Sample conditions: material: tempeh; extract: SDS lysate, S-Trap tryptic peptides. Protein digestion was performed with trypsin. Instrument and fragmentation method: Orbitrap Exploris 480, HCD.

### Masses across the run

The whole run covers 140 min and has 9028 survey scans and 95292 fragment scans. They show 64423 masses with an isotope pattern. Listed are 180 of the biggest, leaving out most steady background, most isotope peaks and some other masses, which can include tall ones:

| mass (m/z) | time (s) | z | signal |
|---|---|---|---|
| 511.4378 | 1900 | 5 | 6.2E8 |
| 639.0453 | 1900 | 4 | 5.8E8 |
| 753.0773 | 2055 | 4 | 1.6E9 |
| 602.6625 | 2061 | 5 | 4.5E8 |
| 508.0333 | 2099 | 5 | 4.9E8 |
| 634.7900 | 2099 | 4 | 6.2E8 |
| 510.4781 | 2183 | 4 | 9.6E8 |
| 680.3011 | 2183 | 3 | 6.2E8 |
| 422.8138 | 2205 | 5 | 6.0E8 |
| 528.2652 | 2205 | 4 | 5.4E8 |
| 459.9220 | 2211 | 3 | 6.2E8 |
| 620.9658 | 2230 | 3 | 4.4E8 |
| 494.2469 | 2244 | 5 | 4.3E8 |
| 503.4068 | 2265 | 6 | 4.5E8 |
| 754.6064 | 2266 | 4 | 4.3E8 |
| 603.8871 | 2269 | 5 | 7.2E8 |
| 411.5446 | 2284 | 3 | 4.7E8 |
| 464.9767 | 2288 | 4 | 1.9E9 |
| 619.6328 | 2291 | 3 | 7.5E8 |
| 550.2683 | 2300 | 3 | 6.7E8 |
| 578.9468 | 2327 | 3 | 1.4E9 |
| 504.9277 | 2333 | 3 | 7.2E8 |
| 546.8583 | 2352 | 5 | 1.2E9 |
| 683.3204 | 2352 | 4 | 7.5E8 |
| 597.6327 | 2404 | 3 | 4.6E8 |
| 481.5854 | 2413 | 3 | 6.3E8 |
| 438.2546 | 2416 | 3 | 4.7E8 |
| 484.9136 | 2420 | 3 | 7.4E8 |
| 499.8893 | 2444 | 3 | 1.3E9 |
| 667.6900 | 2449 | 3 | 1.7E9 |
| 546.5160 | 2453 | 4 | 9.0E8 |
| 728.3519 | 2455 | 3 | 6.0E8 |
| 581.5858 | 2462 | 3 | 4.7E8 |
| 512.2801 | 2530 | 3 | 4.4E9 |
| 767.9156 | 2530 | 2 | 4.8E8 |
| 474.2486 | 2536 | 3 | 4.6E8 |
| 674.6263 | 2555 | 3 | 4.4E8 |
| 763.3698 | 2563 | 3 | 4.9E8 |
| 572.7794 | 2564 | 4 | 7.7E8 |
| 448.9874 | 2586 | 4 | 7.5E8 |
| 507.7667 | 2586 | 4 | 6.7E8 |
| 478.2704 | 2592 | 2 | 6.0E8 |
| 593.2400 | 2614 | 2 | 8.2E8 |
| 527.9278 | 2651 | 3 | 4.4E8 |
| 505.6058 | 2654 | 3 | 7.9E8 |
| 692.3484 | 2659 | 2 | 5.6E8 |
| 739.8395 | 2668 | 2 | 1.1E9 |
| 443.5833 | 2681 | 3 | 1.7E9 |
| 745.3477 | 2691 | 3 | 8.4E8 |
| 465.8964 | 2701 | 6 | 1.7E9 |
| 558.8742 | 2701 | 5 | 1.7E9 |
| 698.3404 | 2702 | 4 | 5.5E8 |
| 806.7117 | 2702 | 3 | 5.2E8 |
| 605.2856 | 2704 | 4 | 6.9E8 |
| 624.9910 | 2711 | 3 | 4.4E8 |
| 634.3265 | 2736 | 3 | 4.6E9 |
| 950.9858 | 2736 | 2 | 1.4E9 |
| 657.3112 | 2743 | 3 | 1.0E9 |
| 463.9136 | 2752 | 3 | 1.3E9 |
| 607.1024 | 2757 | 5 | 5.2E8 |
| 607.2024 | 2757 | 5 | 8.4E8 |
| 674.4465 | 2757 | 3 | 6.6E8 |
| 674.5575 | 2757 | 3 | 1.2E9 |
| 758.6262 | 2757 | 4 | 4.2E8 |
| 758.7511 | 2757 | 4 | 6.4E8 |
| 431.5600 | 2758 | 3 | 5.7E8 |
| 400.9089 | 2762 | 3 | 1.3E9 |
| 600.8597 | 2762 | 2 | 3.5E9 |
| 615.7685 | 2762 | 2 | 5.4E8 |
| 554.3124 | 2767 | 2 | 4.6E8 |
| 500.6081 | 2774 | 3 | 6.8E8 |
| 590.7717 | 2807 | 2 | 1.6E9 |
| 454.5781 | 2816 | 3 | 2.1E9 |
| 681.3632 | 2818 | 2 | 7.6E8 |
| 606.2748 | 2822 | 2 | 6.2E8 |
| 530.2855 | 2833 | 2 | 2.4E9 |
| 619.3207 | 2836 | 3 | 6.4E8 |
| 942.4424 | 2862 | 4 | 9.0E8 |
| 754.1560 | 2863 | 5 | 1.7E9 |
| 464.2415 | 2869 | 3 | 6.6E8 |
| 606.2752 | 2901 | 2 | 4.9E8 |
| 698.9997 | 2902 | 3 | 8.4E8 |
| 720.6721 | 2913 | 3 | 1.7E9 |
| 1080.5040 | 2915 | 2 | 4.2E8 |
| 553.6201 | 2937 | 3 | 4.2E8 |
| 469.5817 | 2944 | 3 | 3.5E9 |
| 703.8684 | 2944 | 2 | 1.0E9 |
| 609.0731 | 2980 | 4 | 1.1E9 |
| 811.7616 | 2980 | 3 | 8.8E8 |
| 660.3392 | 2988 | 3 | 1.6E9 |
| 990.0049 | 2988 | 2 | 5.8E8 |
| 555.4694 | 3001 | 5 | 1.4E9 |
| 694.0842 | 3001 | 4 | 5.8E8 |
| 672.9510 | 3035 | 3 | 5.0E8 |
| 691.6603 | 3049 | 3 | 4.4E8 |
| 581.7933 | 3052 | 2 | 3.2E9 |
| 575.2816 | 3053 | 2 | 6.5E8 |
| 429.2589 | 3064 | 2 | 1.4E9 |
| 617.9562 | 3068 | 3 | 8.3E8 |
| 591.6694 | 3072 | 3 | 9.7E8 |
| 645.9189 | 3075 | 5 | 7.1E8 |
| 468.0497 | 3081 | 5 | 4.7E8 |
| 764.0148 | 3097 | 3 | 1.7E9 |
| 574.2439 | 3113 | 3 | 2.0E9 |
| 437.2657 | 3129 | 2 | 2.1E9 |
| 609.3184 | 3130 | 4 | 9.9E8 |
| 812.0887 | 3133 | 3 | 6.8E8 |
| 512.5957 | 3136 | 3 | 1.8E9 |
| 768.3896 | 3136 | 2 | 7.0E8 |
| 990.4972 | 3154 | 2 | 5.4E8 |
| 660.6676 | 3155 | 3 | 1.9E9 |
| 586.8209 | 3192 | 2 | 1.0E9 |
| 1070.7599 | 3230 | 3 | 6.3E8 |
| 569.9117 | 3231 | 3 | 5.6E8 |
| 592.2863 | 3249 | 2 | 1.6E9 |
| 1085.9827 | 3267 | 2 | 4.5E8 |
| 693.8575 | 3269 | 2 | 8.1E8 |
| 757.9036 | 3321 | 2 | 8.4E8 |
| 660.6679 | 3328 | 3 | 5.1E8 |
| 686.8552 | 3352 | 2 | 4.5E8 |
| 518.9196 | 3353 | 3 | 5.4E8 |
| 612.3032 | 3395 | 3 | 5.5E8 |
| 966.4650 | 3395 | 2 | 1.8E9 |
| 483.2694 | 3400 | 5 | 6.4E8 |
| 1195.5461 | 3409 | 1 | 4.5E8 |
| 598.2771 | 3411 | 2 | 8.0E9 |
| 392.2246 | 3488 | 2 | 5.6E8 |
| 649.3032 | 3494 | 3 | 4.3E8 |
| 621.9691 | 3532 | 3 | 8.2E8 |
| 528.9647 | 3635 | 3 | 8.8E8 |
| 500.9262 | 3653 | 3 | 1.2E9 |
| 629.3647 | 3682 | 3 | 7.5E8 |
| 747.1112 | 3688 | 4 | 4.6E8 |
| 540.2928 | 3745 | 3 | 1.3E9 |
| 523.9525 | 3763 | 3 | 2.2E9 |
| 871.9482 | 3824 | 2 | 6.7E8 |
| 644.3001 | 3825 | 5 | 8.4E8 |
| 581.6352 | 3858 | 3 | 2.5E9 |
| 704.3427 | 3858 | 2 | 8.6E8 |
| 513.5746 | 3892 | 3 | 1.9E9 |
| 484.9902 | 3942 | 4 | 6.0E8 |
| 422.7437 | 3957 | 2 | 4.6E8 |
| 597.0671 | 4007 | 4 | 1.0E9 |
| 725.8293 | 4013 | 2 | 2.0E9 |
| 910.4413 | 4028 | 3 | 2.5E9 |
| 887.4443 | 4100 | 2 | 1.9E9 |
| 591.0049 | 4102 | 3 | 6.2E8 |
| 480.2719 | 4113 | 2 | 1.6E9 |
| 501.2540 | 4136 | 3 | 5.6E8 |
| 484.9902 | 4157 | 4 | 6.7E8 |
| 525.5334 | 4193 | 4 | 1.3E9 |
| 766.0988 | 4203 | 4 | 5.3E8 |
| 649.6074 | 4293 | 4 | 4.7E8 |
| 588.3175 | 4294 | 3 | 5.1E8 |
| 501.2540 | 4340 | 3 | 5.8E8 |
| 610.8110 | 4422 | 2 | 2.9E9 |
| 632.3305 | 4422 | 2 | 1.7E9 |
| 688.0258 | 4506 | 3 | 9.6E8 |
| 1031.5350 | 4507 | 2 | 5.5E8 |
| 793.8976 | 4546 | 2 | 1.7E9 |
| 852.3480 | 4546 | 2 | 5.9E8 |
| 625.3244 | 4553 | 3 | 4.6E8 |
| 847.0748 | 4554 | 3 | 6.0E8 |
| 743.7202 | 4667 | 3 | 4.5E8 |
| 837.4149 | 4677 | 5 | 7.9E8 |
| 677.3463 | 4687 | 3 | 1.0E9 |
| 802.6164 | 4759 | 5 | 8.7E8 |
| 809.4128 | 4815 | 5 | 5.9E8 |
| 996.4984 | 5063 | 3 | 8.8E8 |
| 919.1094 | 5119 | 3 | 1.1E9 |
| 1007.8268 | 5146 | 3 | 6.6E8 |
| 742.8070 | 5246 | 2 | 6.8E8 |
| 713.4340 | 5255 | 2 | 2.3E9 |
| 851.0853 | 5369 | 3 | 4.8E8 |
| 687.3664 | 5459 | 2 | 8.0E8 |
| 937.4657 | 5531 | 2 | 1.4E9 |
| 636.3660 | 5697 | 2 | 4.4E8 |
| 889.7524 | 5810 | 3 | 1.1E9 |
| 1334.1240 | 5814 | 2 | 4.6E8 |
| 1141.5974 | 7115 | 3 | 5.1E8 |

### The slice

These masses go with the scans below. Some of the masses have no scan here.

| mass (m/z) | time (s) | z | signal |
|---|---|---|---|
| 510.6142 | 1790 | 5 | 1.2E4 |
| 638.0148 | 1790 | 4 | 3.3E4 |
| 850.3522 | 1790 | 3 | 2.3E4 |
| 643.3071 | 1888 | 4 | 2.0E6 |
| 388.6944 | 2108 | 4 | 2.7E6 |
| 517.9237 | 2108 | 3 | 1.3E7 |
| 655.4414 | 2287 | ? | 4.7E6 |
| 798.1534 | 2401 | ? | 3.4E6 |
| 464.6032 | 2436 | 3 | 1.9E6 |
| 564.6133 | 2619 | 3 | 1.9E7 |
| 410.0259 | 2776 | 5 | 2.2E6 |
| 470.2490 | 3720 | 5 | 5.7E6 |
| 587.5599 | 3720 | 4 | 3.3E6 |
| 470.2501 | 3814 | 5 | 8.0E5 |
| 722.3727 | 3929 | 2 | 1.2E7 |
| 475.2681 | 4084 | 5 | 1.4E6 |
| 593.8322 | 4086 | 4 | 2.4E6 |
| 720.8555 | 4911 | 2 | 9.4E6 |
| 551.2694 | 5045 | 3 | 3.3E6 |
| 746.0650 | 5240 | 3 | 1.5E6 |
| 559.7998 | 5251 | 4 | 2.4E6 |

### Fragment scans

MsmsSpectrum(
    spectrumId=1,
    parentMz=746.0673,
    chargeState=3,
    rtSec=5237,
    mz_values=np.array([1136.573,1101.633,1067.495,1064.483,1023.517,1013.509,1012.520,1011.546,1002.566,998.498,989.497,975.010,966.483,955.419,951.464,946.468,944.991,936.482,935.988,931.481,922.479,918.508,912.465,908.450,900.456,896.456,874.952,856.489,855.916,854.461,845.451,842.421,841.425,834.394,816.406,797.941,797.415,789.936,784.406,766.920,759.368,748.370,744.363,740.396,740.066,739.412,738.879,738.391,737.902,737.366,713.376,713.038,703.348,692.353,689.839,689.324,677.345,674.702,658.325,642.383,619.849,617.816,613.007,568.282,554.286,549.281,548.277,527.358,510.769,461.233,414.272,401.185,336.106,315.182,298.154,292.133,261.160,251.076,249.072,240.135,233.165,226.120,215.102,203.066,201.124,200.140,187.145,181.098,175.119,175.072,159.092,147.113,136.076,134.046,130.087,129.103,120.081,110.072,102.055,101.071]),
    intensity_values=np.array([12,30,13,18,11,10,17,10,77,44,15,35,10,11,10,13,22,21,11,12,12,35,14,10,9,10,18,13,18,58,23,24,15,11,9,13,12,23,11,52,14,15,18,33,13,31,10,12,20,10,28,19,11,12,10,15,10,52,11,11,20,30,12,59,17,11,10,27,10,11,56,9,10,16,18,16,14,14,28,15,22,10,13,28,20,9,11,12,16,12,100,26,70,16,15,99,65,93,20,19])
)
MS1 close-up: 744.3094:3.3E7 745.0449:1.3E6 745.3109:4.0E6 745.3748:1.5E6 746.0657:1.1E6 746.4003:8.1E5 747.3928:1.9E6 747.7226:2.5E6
Assignments: 147.113 -> y1 | 414.272 -> y4 | 527.358 -> y5 | 642.383 -> y6 | 1002.566 -> y9 | 1101.633 -> y10 | 619.849 -> y11++ | 739.412 -> y14++ | 789.936 -> y15++ | 854.461 -> y16++ | 918.508 -> y17++ | 1011.546 -> y18++ | 674.702 -> y18+++ | 713.038 -> y19+++ | 215.102 -> b2 | 401.185 -> b3 | 658.325 -> b5 | 759.368 -> b6 | 998.498 -> b9 | 568.282 -> b10++ | 617.816 -> b11++ | 748.370 -> b13++ | 129.103 -> y1-H2O | 130.087 -> y1-NH3 | 845.451 -> y16-H2O++ | 740.066 -> precursor-H2O+++ | 740.396 -> precursor-NH3+++ | 240.135 -> PAA internal | 315.182 -> WK internal | 102.055 -> E immonium | 110.072 -> H immonium | 120.081 -> F immonium | 159.092 -> W immonium | 713.376 -> y19+++ isotope
Sequences that fit:
#1 VDWKETPAAHVFNVDLPGLK (firm, 99%)

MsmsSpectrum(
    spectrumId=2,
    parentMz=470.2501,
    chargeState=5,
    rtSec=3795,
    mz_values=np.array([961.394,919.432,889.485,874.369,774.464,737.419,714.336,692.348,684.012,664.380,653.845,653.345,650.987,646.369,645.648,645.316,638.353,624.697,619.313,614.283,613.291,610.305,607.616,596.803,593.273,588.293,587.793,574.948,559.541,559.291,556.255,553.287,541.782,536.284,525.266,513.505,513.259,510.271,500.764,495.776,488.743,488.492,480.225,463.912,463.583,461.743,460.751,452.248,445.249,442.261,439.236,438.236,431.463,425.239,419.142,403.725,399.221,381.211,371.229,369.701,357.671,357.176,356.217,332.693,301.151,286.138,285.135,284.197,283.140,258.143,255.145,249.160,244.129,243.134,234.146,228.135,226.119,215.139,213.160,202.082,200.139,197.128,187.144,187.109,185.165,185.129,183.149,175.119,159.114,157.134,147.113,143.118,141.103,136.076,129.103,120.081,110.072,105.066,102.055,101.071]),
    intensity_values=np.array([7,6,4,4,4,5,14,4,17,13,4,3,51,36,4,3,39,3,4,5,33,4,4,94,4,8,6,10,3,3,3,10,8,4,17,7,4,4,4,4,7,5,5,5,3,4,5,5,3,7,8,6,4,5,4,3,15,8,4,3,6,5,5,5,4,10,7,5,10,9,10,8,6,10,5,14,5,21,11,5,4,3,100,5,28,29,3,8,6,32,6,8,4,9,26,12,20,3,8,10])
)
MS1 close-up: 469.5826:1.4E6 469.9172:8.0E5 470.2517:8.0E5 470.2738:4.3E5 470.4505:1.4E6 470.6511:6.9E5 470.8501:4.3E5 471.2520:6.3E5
Assignments: 175.119 -> y1 | 480.225 -> y4 | 714.336 -> y6 | 357.671 -> y6++ | 874.369 -> y7 | 961.394 -> y8 | 574.948 -> y15+++ | 919.432 -> y16++ | 613.291 -> y16+++ | 650.987 -> y17+++ | 684.012 -> y18+++ | 185.129 -> b2 | 157.134 -> a2 | 284.197 -> ALV internal | 286.138 -> IDG internal | 101.071 -> Q immonium | 110.072 -> H immonium
Sequences that fit:
#1 IALVIDGRGHLQISC[Carbamidomethyl]PHMSSR (firm, 99%)

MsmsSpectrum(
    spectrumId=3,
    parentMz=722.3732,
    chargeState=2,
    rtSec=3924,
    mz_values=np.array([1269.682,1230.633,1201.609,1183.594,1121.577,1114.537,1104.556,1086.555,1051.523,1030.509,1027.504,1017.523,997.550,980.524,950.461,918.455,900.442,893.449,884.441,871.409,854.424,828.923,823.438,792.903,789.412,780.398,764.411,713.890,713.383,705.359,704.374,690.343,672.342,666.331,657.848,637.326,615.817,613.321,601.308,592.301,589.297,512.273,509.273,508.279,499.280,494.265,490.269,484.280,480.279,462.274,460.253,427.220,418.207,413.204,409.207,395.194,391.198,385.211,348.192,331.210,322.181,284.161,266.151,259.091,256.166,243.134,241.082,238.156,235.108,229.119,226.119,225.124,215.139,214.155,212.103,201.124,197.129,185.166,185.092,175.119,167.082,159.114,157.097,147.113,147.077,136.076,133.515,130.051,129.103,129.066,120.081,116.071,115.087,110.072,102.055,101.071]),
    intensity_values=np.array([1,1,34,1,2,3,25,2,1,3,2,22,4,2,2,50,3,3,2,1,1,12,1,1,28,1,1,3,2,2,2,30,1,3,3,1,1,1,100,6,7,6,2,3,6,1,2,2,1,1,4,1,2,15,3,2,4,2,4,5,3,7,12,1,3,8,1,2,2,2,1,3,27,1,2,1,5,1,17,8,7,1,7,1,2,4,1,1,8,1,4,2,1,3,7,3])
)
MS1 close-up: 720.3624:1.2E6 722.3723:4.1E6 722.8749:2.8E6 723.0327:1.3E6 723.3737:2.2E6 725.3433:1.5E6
Assignments: 175.119 -> y1 | 331.210 -> y3 | 460.253 -> y4 | 589.297 -> y5 | 690.343 -> y6 | 789.412 -> y7 | 918.455 -> y8 | 1017.523 -> y9 | 1104.556 -> y10 | 1201.609 -> y11 | 601.308 -> y11++ | 657.848 -> y12++ | 243.134 -> b2 | 427.220 -> b4 | 900.442 -> y8-H2O | 1086.555 -> y10-H2O | 1183.594 -> y11-H2O | 592.301 -> y11-H2O++ | 225.124 -> b2-H2O | 322.181 -> b3-H2O | 409.207 -> b4-H2O | 508.279 -> b5-H2O | 637.326 -> b6-H2O | 102.055 -> a1 | 215.139 -> a2 | 129.103 -> GV-CO internal | 157.097 -> GV internal | 167.082 -> PS-H2O internal | 185.092 -> PS internal | 201.124 -> VT internal | 229.119 -> VE internal | 241.082 -> EE-H2O internal | 259.091 -> EE internal | 266.151 -> PSV-H2O internal | 284.161 -> PSV internal | 413.204 -> PSVE internal | 512.273 -> PSVEV internal | 613.321 -> PSVEVT internal
Sequences that fit:
#1 ELPSVEVTEEGVR (firm, 99%)
Probably mixed in: IGPNEPSELSIHENAYGLAR [z=3] - 764.411 -> y7 | 893.449 -> y8 | 1030.509 -> y9 | 1230.633 -> y11

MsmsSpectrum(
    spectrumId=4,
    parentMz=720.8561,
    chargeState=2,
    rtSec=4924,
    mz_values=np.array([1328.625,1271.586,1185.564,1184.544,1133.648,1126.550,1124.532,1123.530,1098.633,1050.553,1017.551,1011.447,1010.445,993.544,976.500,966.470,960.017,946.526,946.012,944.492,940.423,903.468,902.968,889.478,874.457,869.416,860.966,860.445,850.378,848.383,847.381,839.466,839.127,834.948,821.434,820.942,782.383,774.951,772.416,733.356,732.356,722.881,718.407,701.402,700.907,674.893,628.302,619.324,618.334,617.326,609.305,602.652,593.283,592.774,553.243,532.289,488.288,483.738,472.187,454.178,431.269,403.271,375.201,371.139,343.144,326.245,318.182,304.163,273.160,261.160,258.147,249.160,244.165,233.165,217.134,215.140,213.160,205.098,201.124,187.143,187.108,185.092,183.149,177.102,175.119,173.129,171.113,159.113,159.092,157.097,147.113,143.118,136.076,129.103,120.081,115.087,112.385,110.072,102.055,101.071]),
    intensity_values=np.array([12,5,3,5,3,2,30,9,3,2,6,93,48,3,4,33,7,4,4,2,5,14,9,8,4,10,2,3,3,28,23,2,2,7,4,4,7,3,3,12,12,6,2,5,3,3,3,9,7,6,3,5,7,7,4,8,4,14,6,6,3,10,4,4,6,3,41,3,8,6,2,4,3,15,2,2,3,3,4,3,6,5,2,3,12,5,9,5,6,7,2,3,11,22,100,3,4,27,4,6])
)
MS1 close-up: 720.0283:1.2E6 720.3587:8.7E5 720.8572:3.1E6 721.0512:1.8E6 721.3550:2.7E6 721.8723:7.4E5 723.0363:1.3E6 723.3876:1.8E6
Assignments: 175.119 -> y1 | 304.163 -> y2 | 375.201 -> y3 | 488.288 -> y4 | 617.326 -> y5 | 732.356 -> y6 | 847.381 -> y7 | 1010.445 -> y8 | 1123.530 -> y9 | 171.113 -> b2 | 318.182 -> b3 | 431.269 -> b4 | 143.118 -> a2 | 403.271 -> a4 | 102.055 -> E immonium | 120.081 -> F immonium | 136.076 -> Y immonium
Sequences that fit:
#1 LGFIYDDELAER (firm, 99%)

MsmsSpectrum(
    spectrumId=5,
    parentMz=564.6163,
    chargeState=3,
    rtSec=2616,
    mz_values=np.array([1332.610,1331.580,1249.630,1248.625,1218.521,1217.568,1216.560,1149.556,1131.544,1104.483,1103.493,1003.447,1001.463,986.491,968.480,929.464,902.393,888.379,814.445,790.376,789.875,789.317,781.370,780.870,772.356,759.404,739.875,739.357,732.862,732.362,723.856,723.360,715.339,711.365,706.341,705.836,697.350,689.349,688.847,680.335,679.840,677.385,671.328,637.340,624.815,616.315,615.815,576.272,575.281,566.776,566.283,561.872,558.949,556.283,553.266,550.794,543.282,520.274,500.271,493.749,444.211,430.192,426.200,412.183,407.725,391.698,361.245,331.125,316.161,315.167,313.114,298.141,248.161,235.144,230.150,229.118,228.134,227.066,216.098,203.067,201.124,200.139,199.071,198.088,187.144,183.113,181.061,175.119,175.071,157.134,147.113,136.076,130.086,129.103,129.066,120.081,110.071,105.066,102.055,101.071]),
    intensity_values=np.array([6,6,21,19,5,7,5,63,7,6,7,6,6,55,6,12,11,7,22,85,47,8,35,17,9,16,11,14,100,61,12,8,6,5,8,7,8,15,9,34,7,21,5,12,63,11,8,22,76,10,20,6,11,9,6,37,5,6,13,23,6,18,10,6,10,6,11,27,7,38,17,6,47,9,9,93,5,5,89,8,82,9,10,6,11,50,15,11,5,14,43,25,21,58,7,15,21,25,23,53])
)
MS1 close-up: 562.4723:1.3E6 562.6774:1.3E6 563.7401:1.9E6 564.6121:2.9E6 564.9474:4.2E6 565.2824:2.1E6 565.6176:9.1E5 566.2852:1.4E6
Assignments: 147.113 -> y1 | 248.161 -> y2 | 361.245 -> y3 | 677.385 -> y6 | 814.445 -> y7 | 407.725 -> y7++ | 929.464 -> y8 | 986.491 -> y9 | 493.749 -> y9++ | 1149.556 -> y10 | 575.281 -> y10++ | 1248.625 -> y11 | 624.815 -> y11++ | 688.847 -> y12++ | 732.362 -> y13++ | 789.875 -> y14++ | 229.118 -> b2 | 444.211 -> b4 | 543.282 -> b5 | 706.341 -> b6 | 1331.580 -> b12 | 129.103 -> y1-H2O | 130.086 -> y1-NH3 | 230.150 -> y2-H2O | 968.480 -> y9-H2O | 1131.544 -> y10-H2O | 615.815 -> y11-H2O++ | 679.840 -> y12-H2O++ | 680.335 -> y12-NH3++ | 723.360 -> y13-H2O++ | 780.870 -> y14-H2O++ | 298.141 -> b3-H2O | 426.200 -> b4-H2O | 201.124 -> a2 | 175.071 -> DS-CO internal | 198.088 -> SQ-H2O internal | 200.139 -> QV-CO internal | 203.067 -> DS internal | 216.098 -> SQ internal | 228.134 -> QV internal | 313.114 -> DSQ-H2O internal | 315.167 -> SQV internal | 331.125 -> DSQ internal | 430.192 -> DSQV internal | 101.071 -> Q immonium | 110.071 -> H immonium | 136.076 -> Y immonium | 616.315 -> y11-H2O++ isotope | 723.856 -> y13-H2O++ isotope | 732.862 -> y13++ isotope | 790.376 -> y14++ isotope | 1249.630 -> y11 isotope
Sequences that fit:
#1 LDSQVYGDHTSQITK (firm, 99%)

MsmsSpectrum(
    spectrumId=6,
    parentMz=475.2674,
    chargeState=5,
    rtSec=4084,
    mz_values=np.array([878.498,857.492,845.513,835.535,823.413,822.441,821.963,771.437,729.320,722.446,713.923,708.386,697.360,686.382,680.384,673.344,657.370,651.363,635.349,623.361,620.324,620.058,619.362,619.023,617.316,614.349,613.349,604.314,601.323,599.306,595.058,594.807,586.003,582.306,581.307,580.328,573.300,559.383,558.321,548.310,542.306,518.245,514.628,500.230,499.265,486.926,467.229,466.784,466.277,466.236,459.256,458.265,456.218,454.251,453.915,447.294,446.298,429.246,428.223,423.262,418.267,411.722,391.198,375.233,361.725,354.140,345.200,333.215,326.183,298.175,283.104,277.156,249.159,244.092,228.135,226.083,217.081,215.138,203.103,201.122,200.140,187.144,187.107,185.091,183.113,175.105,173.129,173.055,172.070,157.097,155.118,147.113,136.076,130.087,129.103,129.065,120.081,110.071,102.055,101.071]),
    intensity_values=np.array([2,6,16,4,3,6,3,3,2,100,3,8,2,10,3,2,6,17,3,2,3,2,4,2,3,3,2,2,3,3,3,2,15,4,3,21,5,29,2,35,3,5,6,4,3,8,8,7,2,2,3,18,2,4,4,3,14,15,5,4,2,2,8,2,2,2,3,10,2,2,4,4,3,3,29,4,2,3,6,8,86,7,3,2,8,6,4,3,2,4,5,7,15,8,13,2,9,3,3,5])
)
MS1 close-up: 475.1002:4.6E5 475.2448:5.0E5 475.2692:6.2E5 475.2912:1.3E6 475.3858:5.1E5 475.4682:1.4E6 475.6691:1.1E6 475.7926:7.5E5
Assignments: 375.233 -> y3 | 345.200 -> y6++ | 857.492 -> y8 | 429.246 -> y8++ | 614.349 -> y11++ | 713.923 -> y13++ | 771.437 -> y14++ | 514.628 -> y14+++ | 821.963 -> y15++ | 548.310 -> y15+++ | 878.498 -> y16++ | 586.003 -> y16+++ | 619.023 -> y17+++ | 657.370 -> y18+++ | 686.382 -> y19+++ | 203.103 -> b2 | 518.245 -> b5 | 617.316 -> b6 | 573.300 -> b11++ | 185.091 -> b2-H2O | 298.175 -> b3-H2O | 500.230 -> b5-H2O | 599.306 -> b6-H2O | 175.105 -> a2 | 102.055 -> E immonium | 619.362 -> y17+++ isotope
Sequences that fit:
#1 TTLSDVLTDAKEKLPADKAVTR (firm, 99%)

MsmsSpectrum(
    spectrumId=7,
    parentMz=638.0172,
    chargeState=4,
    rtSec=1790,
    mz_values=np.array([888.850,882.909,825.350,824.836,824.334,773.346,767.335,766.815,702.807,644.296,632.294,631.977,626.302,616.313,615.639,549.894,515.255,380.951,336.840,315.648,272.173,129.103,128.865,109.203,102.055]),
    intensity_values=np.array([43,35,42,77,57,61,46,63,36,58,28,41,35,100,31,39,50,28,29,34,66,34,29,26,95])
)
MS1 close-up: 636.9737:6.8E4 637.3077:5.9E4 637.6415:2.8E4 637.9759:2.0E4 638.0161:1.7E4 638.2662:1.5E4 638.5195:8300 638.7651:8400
Assignments: 272.173 -> y2 | 515.255 -> y4 | 644.296 -> y5 | 773.346 -> y6 | 766.815 -> b13++ | 824.334 -> b14++ | 549.894 -> b14+++ | 888.850 -> b15++ | 102.055 -> E immonium | 824.836 -> b14++ isotope
Sequences that fit:
#1 RPSHGKHEDDEDEDEEEDQPR (good, 90%)

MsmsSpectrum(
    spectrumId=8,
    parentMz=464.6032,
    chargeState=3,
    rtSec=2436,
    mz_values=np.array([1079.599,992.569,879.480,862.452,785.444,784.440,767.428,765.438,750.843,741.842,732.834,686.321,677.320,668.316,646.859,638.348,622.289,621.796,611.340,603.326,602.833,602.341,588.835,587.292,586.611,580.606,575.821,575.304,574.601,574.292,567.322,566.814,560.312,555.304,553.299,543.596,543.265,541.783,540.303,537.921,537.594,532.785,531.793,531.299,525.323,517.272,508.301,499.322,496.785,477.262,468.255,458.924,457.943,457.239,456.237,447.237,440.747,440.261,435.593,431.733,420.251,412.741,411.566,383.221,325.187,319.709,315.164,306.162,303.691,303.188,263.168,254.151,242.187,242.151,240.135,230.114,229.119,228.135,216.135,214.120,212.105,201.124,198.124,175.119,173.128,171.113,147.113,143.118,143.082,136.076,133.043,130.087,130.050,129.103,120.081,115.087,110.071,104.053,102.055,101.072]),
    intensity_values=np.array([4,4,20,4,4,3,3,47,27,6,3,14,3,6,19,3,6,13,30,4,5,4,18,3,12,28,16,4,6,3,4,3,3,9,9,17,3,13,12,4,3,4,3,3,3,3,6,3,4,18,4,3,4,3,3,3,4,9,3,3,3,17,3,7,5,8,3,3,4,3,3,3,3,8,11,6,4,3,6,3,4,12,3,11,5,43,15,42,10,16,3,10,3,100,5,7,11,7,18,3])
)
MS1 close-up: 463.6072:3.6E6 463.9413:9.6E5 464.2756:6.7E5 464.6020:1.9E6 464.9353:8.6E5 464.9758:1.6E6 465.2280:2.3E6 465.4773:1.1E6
Assignments: 175.119 -> y1 | 555.304 -> y4 | 765.438 -> y6 | 383.221 -> y6++ | 879.480 -> y7 | 992.569 -> y8 | 496.785 -> y8++ | 1079.599 -> y9 | 540.303 -> y9++ | 575.821 -> y10++ | 611.340 -> y11++ | 646.859 -> y12++ | 171.113 -> b2 | 242.151 -> b3 | 862.452 -> y7-NH3 | 431.733 -> y7-NH3++ | 531.299 -> y9-H2O++ | 531.793 -> y9-NH3++ | 566.814 -> y10-H2O++ | 602.341 -> y11-H2O++ | 602.833 -> y11-NH3++ | 638.348 -> y12-NH3++ | 143.118 -> a2 | 458.924 -> precursor-NH3+++ | 212.105 -> AAS-H2O internal | 214.120 -> AAA internal | 230.114 -> AAS internal | 315.164 -> SLN internal | 325.187 -> LNP internal | 110.071 -> H immonium
Sequences that fit:
#1 VAAASLNPIDHKR (good, 90%)

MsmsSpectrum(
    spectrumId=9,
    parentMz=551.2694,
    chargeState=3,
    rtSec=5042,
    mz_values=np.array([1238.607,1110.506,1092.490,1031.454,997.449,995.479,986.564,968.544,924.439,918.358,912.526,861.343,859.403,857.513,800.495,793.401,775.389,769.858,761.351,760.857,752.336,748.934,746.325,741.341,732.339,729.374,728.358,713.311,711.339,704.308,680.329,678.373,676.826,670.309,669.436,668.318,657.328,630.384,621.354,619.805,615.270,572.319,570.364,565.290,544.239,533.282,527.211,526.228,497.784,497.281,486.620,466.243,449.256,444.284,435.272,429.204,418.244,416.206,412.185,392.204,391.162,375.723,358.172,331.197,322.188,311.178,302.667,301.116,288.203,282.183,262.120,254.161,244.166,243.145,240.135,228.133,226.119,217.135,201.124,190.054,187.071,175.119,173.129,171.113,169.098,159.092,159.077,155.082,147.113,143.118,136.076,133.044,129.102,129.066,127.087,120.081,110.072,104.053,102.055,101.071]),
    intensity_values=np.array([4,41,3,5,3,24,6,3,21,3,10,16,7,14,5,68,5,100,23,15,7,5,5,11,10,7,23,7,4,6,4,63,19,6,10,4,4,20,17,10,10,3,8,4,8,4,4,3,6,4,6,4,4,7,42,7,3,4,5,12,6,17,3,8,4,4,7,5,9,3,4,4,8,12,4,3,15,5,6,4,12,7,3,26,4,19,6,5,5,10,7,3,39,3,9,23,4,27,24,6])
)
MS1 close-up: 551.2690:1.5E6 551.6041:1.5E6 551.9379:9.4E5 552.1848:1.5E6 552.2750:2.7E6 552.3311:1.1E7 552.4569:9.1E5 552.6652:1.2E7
Assignments: 288.203 -> y2 | 435.272 -> y3 | 621.354 -> y4 | 311.178 -> y4++ | 678.373 -> y5 | 793.401 -> y6 | 924.439 -> y7 | 995.479 -> y8 | 1110.506 -> y9 | 1238.607 -> y10 | 619.805 -> y10++ | 676.826 -> y11++ | 741.341 -> y12++ | 769.858 -> y13++ | 171.113 -> b2 | 657.328 -> b6 | 728.358 -> b7 | 859.403 -> b8 | 1031.454 -> b10 | 760.857 -> b13++ | 418.244 -> y3-NH3 | 302.667 -> y4-NH3++ | 775.389 -> y6-H2O | 1092.490 -> y9-H2O | 668.318 -> y11-NH3++ | 732.339 -> y12-H2O++ | 761.351 -> y13-NH3++ | 711.339 -> b7-NH3 | 752.336 -> b13-NH3++ | 143.118 -> a2 | 159.077 -> GE-CO internal | 187.071 -> GE internal | 243.145 -> NK internal | 301.116 -> GEN internal | 358.172 -> NKD internal | 102.055 -> E immonium | 104.053 -> M immonium | 120.081 -> F immonium | 159.092 -> W immonium
Sequences that fit:
#1 IGENKDAMDGWFRL (firm, 99%)

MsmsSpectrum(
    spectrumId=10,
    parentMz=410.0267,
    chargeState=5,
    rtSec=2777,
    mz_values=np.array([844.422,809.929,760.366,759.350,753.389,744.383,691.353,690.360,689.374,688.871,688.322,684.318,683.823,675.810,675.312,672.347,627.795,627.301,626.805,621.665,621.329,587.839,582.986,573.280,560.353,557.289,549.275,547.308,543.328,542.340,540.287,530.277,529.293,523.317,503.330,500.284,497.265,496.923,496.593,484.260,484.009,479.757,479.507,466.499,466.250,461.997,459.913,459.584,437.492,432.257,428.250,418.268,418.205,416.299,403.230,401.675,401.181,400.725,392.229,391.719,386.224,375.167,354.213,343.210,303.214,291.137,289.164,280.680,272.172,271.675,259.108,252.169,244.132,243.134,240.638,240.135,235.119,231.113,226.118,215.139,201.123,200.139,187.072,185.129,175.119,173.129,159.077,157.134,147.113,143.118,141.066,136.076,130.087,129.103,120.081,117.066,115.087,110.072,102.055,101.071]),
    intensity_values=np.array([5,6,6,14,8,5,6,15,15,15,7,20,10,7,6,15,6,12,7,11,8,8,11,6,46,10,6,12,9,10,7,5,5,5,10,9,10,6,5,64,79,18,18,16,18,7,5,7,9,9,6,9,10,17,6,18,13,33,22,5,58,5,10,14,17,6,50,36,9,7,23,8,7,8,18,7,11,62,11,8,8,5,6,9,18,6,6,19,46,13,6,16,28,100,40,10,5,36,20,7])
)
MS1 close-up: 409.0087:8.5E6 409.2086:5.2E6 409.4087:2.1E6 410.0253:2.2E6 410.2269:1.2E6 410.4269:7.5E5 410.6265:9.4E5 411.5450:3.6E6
Assignments: 147.113 -> y1 | 418.268 -> y4 | 547.308 -> y5 | 523.317 -> y9++ | 587.839 -> y10++ | 392.229 -> y10+++ | 688.871 -> y12++ | 459.584 -> y12+++ | 753.389 -> y13++ | 809.929 -> y14++ | 540.287 -> y14+++ | 582.986 -> y15+++ | 621.329 -> y16+++ | 185.129 -> b2 | 428.250 -> b4 | 129.103 -> y1-H2O | 130.087 -> y1-NH3 | 201.123 -> y4-NH3++ | 529.293 -> y5-H2O | 530.277 -> y5-NH3 | 744.383 -> y13-H2O++ | 157.134 -> a2 | 102.055 -> E immonium | 621.665 -> y16+++ isotope | 689.374 -> y12++ isotope
Sequences that fit:
#1 LADKLESDEKEKIETAVK (firm, 99%)

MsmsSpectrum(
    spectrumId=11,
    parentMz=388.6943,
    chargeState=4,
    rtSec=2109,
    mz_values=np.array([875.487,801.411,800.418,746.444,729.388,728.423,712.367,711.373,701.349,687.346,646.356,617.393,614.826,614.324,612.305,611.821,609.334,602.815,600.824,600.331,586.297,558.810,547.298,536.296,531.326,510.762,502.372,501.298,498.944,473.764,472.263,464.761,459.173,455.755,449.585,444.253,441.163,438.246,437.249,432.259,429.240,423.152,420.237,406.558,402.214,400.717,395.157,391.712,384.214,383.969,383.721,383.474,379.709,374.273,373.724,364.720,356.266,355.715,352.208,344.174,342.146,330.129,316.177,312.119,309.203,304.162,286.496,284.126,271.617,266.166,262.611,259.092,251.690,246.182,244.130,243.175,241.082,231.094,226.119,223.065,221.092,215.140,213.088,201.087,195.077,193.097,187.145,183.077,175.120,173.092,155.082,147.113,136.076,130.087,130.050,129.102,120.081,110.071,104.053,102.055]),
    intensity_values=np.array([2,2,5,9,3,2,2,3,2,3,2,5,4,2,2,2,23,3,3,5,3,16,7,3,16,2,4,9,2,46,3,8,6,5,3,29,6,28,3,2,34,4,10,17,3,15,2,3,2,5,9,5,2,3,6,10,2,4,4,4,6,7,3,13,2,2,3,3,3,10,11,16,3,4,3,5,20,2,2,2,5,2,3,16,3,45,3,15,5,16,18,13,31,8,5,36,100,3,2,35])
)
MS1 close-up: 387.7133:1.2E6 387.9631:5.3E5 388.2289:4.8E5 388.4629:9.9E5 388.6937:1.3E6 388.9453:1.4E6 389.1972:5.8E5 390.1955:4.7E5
Assignments: 147.113 -> y1 | 246.182 -> y2 | 374.273 -> y3 | 502.372 -> y4 | 251.690 -> y4++ | 617.393 -> y5 | 309.203 -> y5++ | 746.444 -> y6 | 373.724 -> y6++ | 875.487 -> y7 | 438.246 -> y7++ | 473.764 -> y8++ | 316.177 -> y8+++ | 547.298 -> y9++ | 611.821 -> y10++ | 201.087 -> b2 | 330.129 -> b3 | 459.173 -> b4 | 129.102 -> y1-H2O | 130.087 -> y1-NH3 | 356.266 -> y3-H2O | 243.175 -> y4-NH3++ | 728.423 -> y6-H2O | 364.720 -> y6-H2O++ | 429.240 -> y7-H2O++ | 464.761 -> y8-H2O++ | 602.815 -> y10-H2O++ | 183.077 -> b2-H2O | 312.119 -> b3-H2O | 441.163 -> b4-H2O | 102.055 -> a1 | 173.092 -> a2 | 241.082 -> EE-H2O internal | 244.130 -> DK internal | 259.092 -> EE internal | 120.081 -> F immonium
Sequences that fit:
#1 EAEEFAEEDKKVK (firm, 99%)

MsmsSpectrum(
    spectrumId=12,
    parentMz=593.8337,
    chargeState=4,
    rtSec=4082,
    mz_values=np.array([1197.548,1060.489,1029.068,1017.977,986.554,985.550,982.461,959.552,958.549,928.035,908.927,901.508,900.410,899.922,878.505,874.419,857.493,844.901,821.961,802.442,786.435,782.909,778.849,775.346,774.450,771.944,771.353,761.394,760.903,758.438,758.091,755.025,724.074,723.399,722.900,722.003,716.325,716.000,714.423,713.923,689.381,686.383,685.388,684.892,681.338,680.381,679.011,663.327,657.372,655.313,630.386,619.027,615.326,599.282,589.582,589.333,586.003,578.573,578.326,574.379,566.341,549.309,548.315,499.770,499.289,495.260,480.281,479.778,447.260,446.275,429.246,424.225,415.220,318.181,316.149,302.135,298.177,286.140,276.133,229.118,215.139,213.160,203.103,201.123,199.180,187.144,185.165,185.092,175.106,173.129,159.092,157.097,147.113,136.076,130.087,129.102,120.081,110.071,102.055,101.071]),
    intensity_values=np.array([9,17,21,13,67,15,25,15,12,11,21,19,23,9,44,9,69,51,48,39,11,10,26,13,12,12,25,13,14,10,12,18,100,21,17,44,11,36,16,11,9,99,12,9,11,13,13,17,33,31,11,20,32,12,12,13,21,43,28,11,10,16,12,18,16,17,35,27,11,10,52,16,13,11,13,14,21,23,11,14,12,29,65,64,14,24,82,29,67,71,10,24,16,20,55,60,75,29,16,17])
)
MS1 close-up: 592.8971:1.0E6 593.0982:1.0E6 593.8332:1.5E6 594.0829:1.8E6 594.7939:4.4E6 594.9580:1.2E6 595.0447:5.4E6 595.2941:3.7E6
Same neutral mass as scan 6, at another charge and at about the same time. Recurring here: that scan's y13++, y15++, y15+++, y16++, y16+++, y17+++, y18+++ and y19+++.
Assignments: 446.275 -> y4 | 857.493 -> y8 | 429.246 -> y8++ | 713.923 -> y13++ | 821.961 -> y15++ | 548.315 -> y15+++ | 878.505 -> y16++ | 586.003 -> y16+++ | 928.035 -> y17++ | 619.027 -> y17+++ | 985.550 -> y18++ | 657.372 -> y18+++ | 1029.068 -> y19++ | 686.383 -> y19+++ | 724.074 -> y20+++ | 203.103 -> b2 | 185.092 -> b2-H2O | 298.177 -> b3-H2O | 175.106 -> a2 | 589.333 -> precursor-H2O++++ | 589.582 -> precursor-NH3++++ | 302.135 -> SDV internal | 316.149 -> LSD internal | 415.220 -> LSDV internal | 102.055 -> E immonium | 714.423 -> y13++ isotope
Sequences that fit:
#1 TTLSDVLTDAKEKLPADKAVTR (good, 90%)

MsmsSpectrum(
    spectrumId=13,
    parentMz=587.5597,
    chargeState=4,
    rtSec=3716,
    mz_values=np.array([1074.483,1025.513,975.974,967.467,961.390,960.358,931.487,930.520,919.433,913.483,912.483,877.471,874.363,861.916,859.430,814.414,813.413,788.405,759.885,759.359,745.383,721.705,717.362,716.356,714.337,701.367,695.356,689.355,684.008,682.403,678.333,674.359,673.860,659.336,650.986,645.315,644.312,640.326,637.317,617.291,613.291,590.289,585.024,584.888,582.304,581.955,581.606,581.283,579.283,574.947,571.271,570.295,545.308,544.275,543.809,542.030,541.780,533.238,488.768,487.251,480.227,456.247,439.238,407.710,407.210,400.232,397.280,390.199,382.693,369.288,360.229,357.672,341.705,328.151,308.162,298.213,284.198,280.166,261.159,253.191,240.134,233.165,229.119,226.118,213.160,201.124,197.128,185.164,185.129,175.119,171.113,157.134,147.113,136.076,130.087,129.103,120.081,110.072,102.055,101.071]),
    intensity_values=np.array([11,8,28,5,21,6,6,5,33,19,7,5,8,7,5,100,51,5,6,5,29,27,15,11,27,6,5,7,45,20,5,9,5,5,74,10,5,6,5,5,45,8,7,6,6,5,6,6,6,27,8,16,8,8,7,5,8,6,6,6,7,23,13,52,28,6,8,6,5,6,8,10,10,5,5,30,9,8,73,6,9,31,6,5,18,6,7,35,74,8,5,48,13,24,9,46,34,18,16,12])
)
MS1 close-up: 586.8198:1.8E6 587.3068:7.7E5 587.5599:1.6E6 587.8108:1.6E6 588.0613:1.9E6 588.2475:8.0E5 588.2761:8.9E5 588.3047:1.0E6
The same neutral mass as scan 2, at another charge. The peaks in common include scan 2's y6, y6++, y7, y15+++, y16++, y16+++, y17+++ and y18+++.
Assignments: 175.119 -> y1 | 480.227 -> y4 | 714.337 -> y6 | 357.672 -> y6++ | 874.363 -> y7 | 1074.483 -> y9 | 861.916 -> y15++ | 574.947 -> y15+++ | 919.433 -> y16++ | 613.291 -> y16+++ | 975.974 -> y17++ | 650.986 -> y17+++ | 1025.513 -> y18++ | 684.008 -> y18+++ | 721.705 -> y19+++ | 745.383 -> y20+++ | 185.129 -> b2 | 298.213 -> b3 | 397.280 -> b4 | 967.467 -> y17-NH3++ | 157.134 -> a2 | 369.288 -> a4 | 284.198 -> ALV internal | 101.071 -> Q immonium | 110.072 -> H immonium
Sequences that fit:
#1 IALVIDGRGHLQISC[Carbamidomethyl]PHMSSR (firm, 99%)

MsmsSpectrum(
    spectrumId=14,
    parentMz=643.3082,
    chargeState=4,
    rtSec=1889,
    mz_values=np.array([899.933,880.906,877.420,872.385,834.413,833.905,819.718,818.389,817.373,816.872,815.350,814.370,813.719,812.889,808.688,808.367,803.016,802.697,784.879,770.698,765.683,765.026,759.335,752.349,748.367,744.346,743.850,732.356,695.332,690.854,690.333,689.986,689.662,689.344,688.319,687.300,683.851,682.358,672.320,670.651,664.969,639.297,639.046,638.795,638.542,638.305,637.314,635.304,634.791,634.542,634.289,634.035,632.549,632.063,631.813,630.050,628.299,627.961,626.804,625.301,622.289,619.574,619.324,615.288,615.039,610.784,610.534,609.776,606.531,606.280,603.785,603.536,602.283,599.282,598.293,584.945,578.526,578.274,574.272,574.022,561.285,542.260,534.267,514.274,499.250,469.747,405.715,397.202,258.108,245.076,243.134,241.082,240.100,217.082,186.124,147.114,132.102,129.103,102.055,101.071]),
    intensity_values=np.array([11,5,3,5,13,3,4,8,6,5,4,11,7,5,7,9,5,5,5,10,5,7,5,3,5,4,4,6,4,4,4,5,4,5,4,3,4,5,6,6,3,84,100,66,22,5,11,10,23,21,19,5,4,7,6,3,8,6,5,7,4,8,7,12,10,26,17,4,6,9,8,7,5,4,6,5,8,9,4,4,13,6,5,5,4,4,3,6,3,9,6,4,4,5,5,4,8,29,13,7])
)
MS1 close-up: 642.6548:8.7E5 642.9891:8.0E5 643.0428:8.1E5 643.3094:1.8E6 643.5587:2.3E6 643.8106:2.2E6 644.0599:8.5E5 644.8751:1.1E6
Assignments: 132.102 -> y1 | 561.285 -> y5 | 689.344 -> y6 | 818.389 -> y7 | 688.319 -> y12++ | 752.349 -> y13++ | 816.872 -> y14++ | 880.906 -> y15++ | 514.274 -> b4 | 682.358 -> b6 | 405.715 -> b7++ | 469.747 -> b8++ | 534.267 -> b9++ | 598.293 -> b10++ | 626.804 -> b11++ | 690.854 -> b12++ | 748.367 -> b13++ | 499.250 -> b13+++ | 812.889 -> b14++ | 542.260 -> b14+++ | 584.945 -> b15+++ | 627.961 -> b16+++ | 670.651 -> b17+++ | 689.662 -> b18+++ | 732.356 -> b19+++ | 770.698 -> b20+++ | 813.719 -> b21+++ | 243.134 -> y2-H2O | 672.320 -> y6-NH3 | 743.850 -> y13-NH3++ | 808.367 -> y14-NH3++ | 872.385 -> y15-NH3++ | 397.202 -> b7-NH3++ | 638.795 -> precursor-H2O++++ | 639.046 -> precursor-NH3++++ | 101.071 -> Q immonium | 102.055 -> E immonium | 628.299 -> b16+++ isotope | 639.297 -> precursor-NH3++++ isotope | 744.346 -> y13-NH3++ isotope | 817.373 -> y14++ isotope
Sequences that fit:
#1 NRDKPAQQEQGKDEQEQGKDEL (firm, 99%)

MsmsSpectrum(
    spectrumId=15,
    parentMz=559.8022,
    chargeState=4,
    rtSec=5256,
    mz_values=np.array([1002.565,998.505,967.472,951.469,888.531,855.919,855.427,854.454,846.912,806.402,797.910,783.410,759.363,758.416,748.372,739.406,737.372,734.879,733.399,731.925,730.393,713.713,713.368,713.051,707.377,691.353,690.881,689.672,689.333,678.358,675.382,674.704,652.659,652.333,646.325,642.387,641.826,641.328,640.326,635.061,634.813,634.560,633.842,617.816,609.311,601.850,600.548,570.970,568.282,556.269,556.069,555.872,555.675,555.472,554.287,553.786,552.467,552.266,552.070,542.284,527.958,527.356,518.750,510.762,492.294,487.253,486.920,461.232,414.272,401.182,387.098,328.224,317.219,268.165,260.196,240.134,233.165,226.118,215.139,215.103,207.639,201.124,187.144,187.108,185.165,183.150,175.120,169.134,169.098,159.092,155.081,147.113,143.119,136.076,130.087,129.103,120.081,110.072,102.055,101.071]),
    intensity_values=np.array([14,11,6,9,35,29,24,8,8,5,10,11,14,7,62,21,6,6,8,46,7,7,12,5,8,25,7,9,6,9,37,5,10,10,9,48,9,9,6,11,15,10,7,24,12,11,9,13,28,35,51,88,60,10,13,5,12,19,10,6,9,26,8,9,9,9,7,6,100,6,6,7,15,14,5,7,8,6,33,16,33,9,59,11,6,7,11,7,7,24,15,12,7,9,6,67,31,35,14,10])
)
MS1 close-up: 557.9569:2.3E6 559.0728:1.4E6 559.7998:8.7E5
The same neutral mass as scan 1, at another charge and at about the same time. Shared peaks include that scan's y4, y5, y6, y9, y14++, y16++, y18+++ and y19+++.
Assignments: 147.113 -> y1 | 260.196 -> y2 | 317.219 -> y3 | 414.272 -> y4 | 207.639 -> y4++ | 527.356 -> y5 | 642.387 -> y6 | 1002.565 -> y9 | 690.881 -> y13++ | 739.406 -> y14++ | 854.454 -> y16++ | 674.704 -> y18+++ | 713.051 -> y19+++ | 215.103 -> b2 | 401.182 -> b3 | 759.363 -> b6 | 998.505 -> b9 | 568.282 -> b10++ | 617.816 -> b11++ | 691.353 -> b12++ | 461.232 -> b12+++ | 748.372 -> b13++ | 797.910 -> b14++ | 855.427 -> b15++ | 129.103 -> y1-H2O | 130.087 -> y1-NH3 | 730.393 -> y14-H2O++ | 609.311 -> b11-NH3++ | 846.912 -> b15-NH3++ | 951.469 -> b17-H2O++ | 187.108 -> a2 | 240.134 -> PAA internal | 268.165 -> LPG internal | 102.055 -> E immonium | 110.072 -> H immonium | 120.081 -> F immonium | 159.092 -> W immonium
Sequences that fit:
#1 VDWKETPAAHVFNVDLPGLK (firm, 99%)

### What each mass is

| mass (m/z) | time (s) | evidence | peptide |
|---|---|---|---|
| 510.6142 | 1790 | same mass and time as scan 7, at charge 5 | RPSHGKHEDDEDEDEEEDQPR |
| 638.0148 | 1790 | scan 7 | RPSHGKHEDDEDEDEEEDQPR |
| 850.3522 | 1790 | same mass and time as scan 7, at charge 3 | RPSHGKHEDDEDEDEEEDQPR |
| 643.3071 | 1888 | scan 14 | NRDKPAQQEQGKDEQEQGKDEL |
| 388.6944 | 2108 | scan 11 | EAEEFAEEDKKVK |
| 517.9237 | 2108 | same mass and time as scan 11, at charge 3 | EAEEFAEEDKKVK |
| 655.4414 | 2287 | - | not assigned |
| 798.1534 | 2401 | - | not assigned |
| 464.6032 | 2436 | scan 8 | VAAASLNPIDHKR |
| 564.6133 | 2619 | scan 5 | LDSQVYGDHTSQITK |
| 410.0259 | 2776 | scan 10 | LADKLESDEKEKIETAVK |
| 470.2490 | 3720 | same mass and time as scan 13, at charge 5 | IALVIDGRGHLQISC[Carbamidomethyl]PHMSSR |
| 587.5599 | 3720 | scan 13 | IALVIDGRGHLQISC[Carbamidomethyl]PHMSSR |
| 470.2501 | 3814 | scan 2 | IALVIDGRGHLQISC[Carbamidomethyl]PHMSSR |
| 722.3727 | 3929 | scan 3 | ELPSVEVTEEGVR |
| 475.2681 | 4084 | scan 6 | TTLSDVLTDAKEKLPADKAVTR |
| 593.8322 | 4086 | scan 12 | TTLSDVLTDAKEKLPADKAVTR |
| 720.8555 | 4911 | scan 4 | LGFIYDDELAER |
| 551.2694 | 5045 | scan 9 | IGENKDAMDGWFRL |
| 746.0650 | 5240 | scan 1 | VDWKETPAAHVFNVDLPGLK |
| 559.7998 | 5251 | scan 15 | VDWKETPAAHVFNVDLPGLK |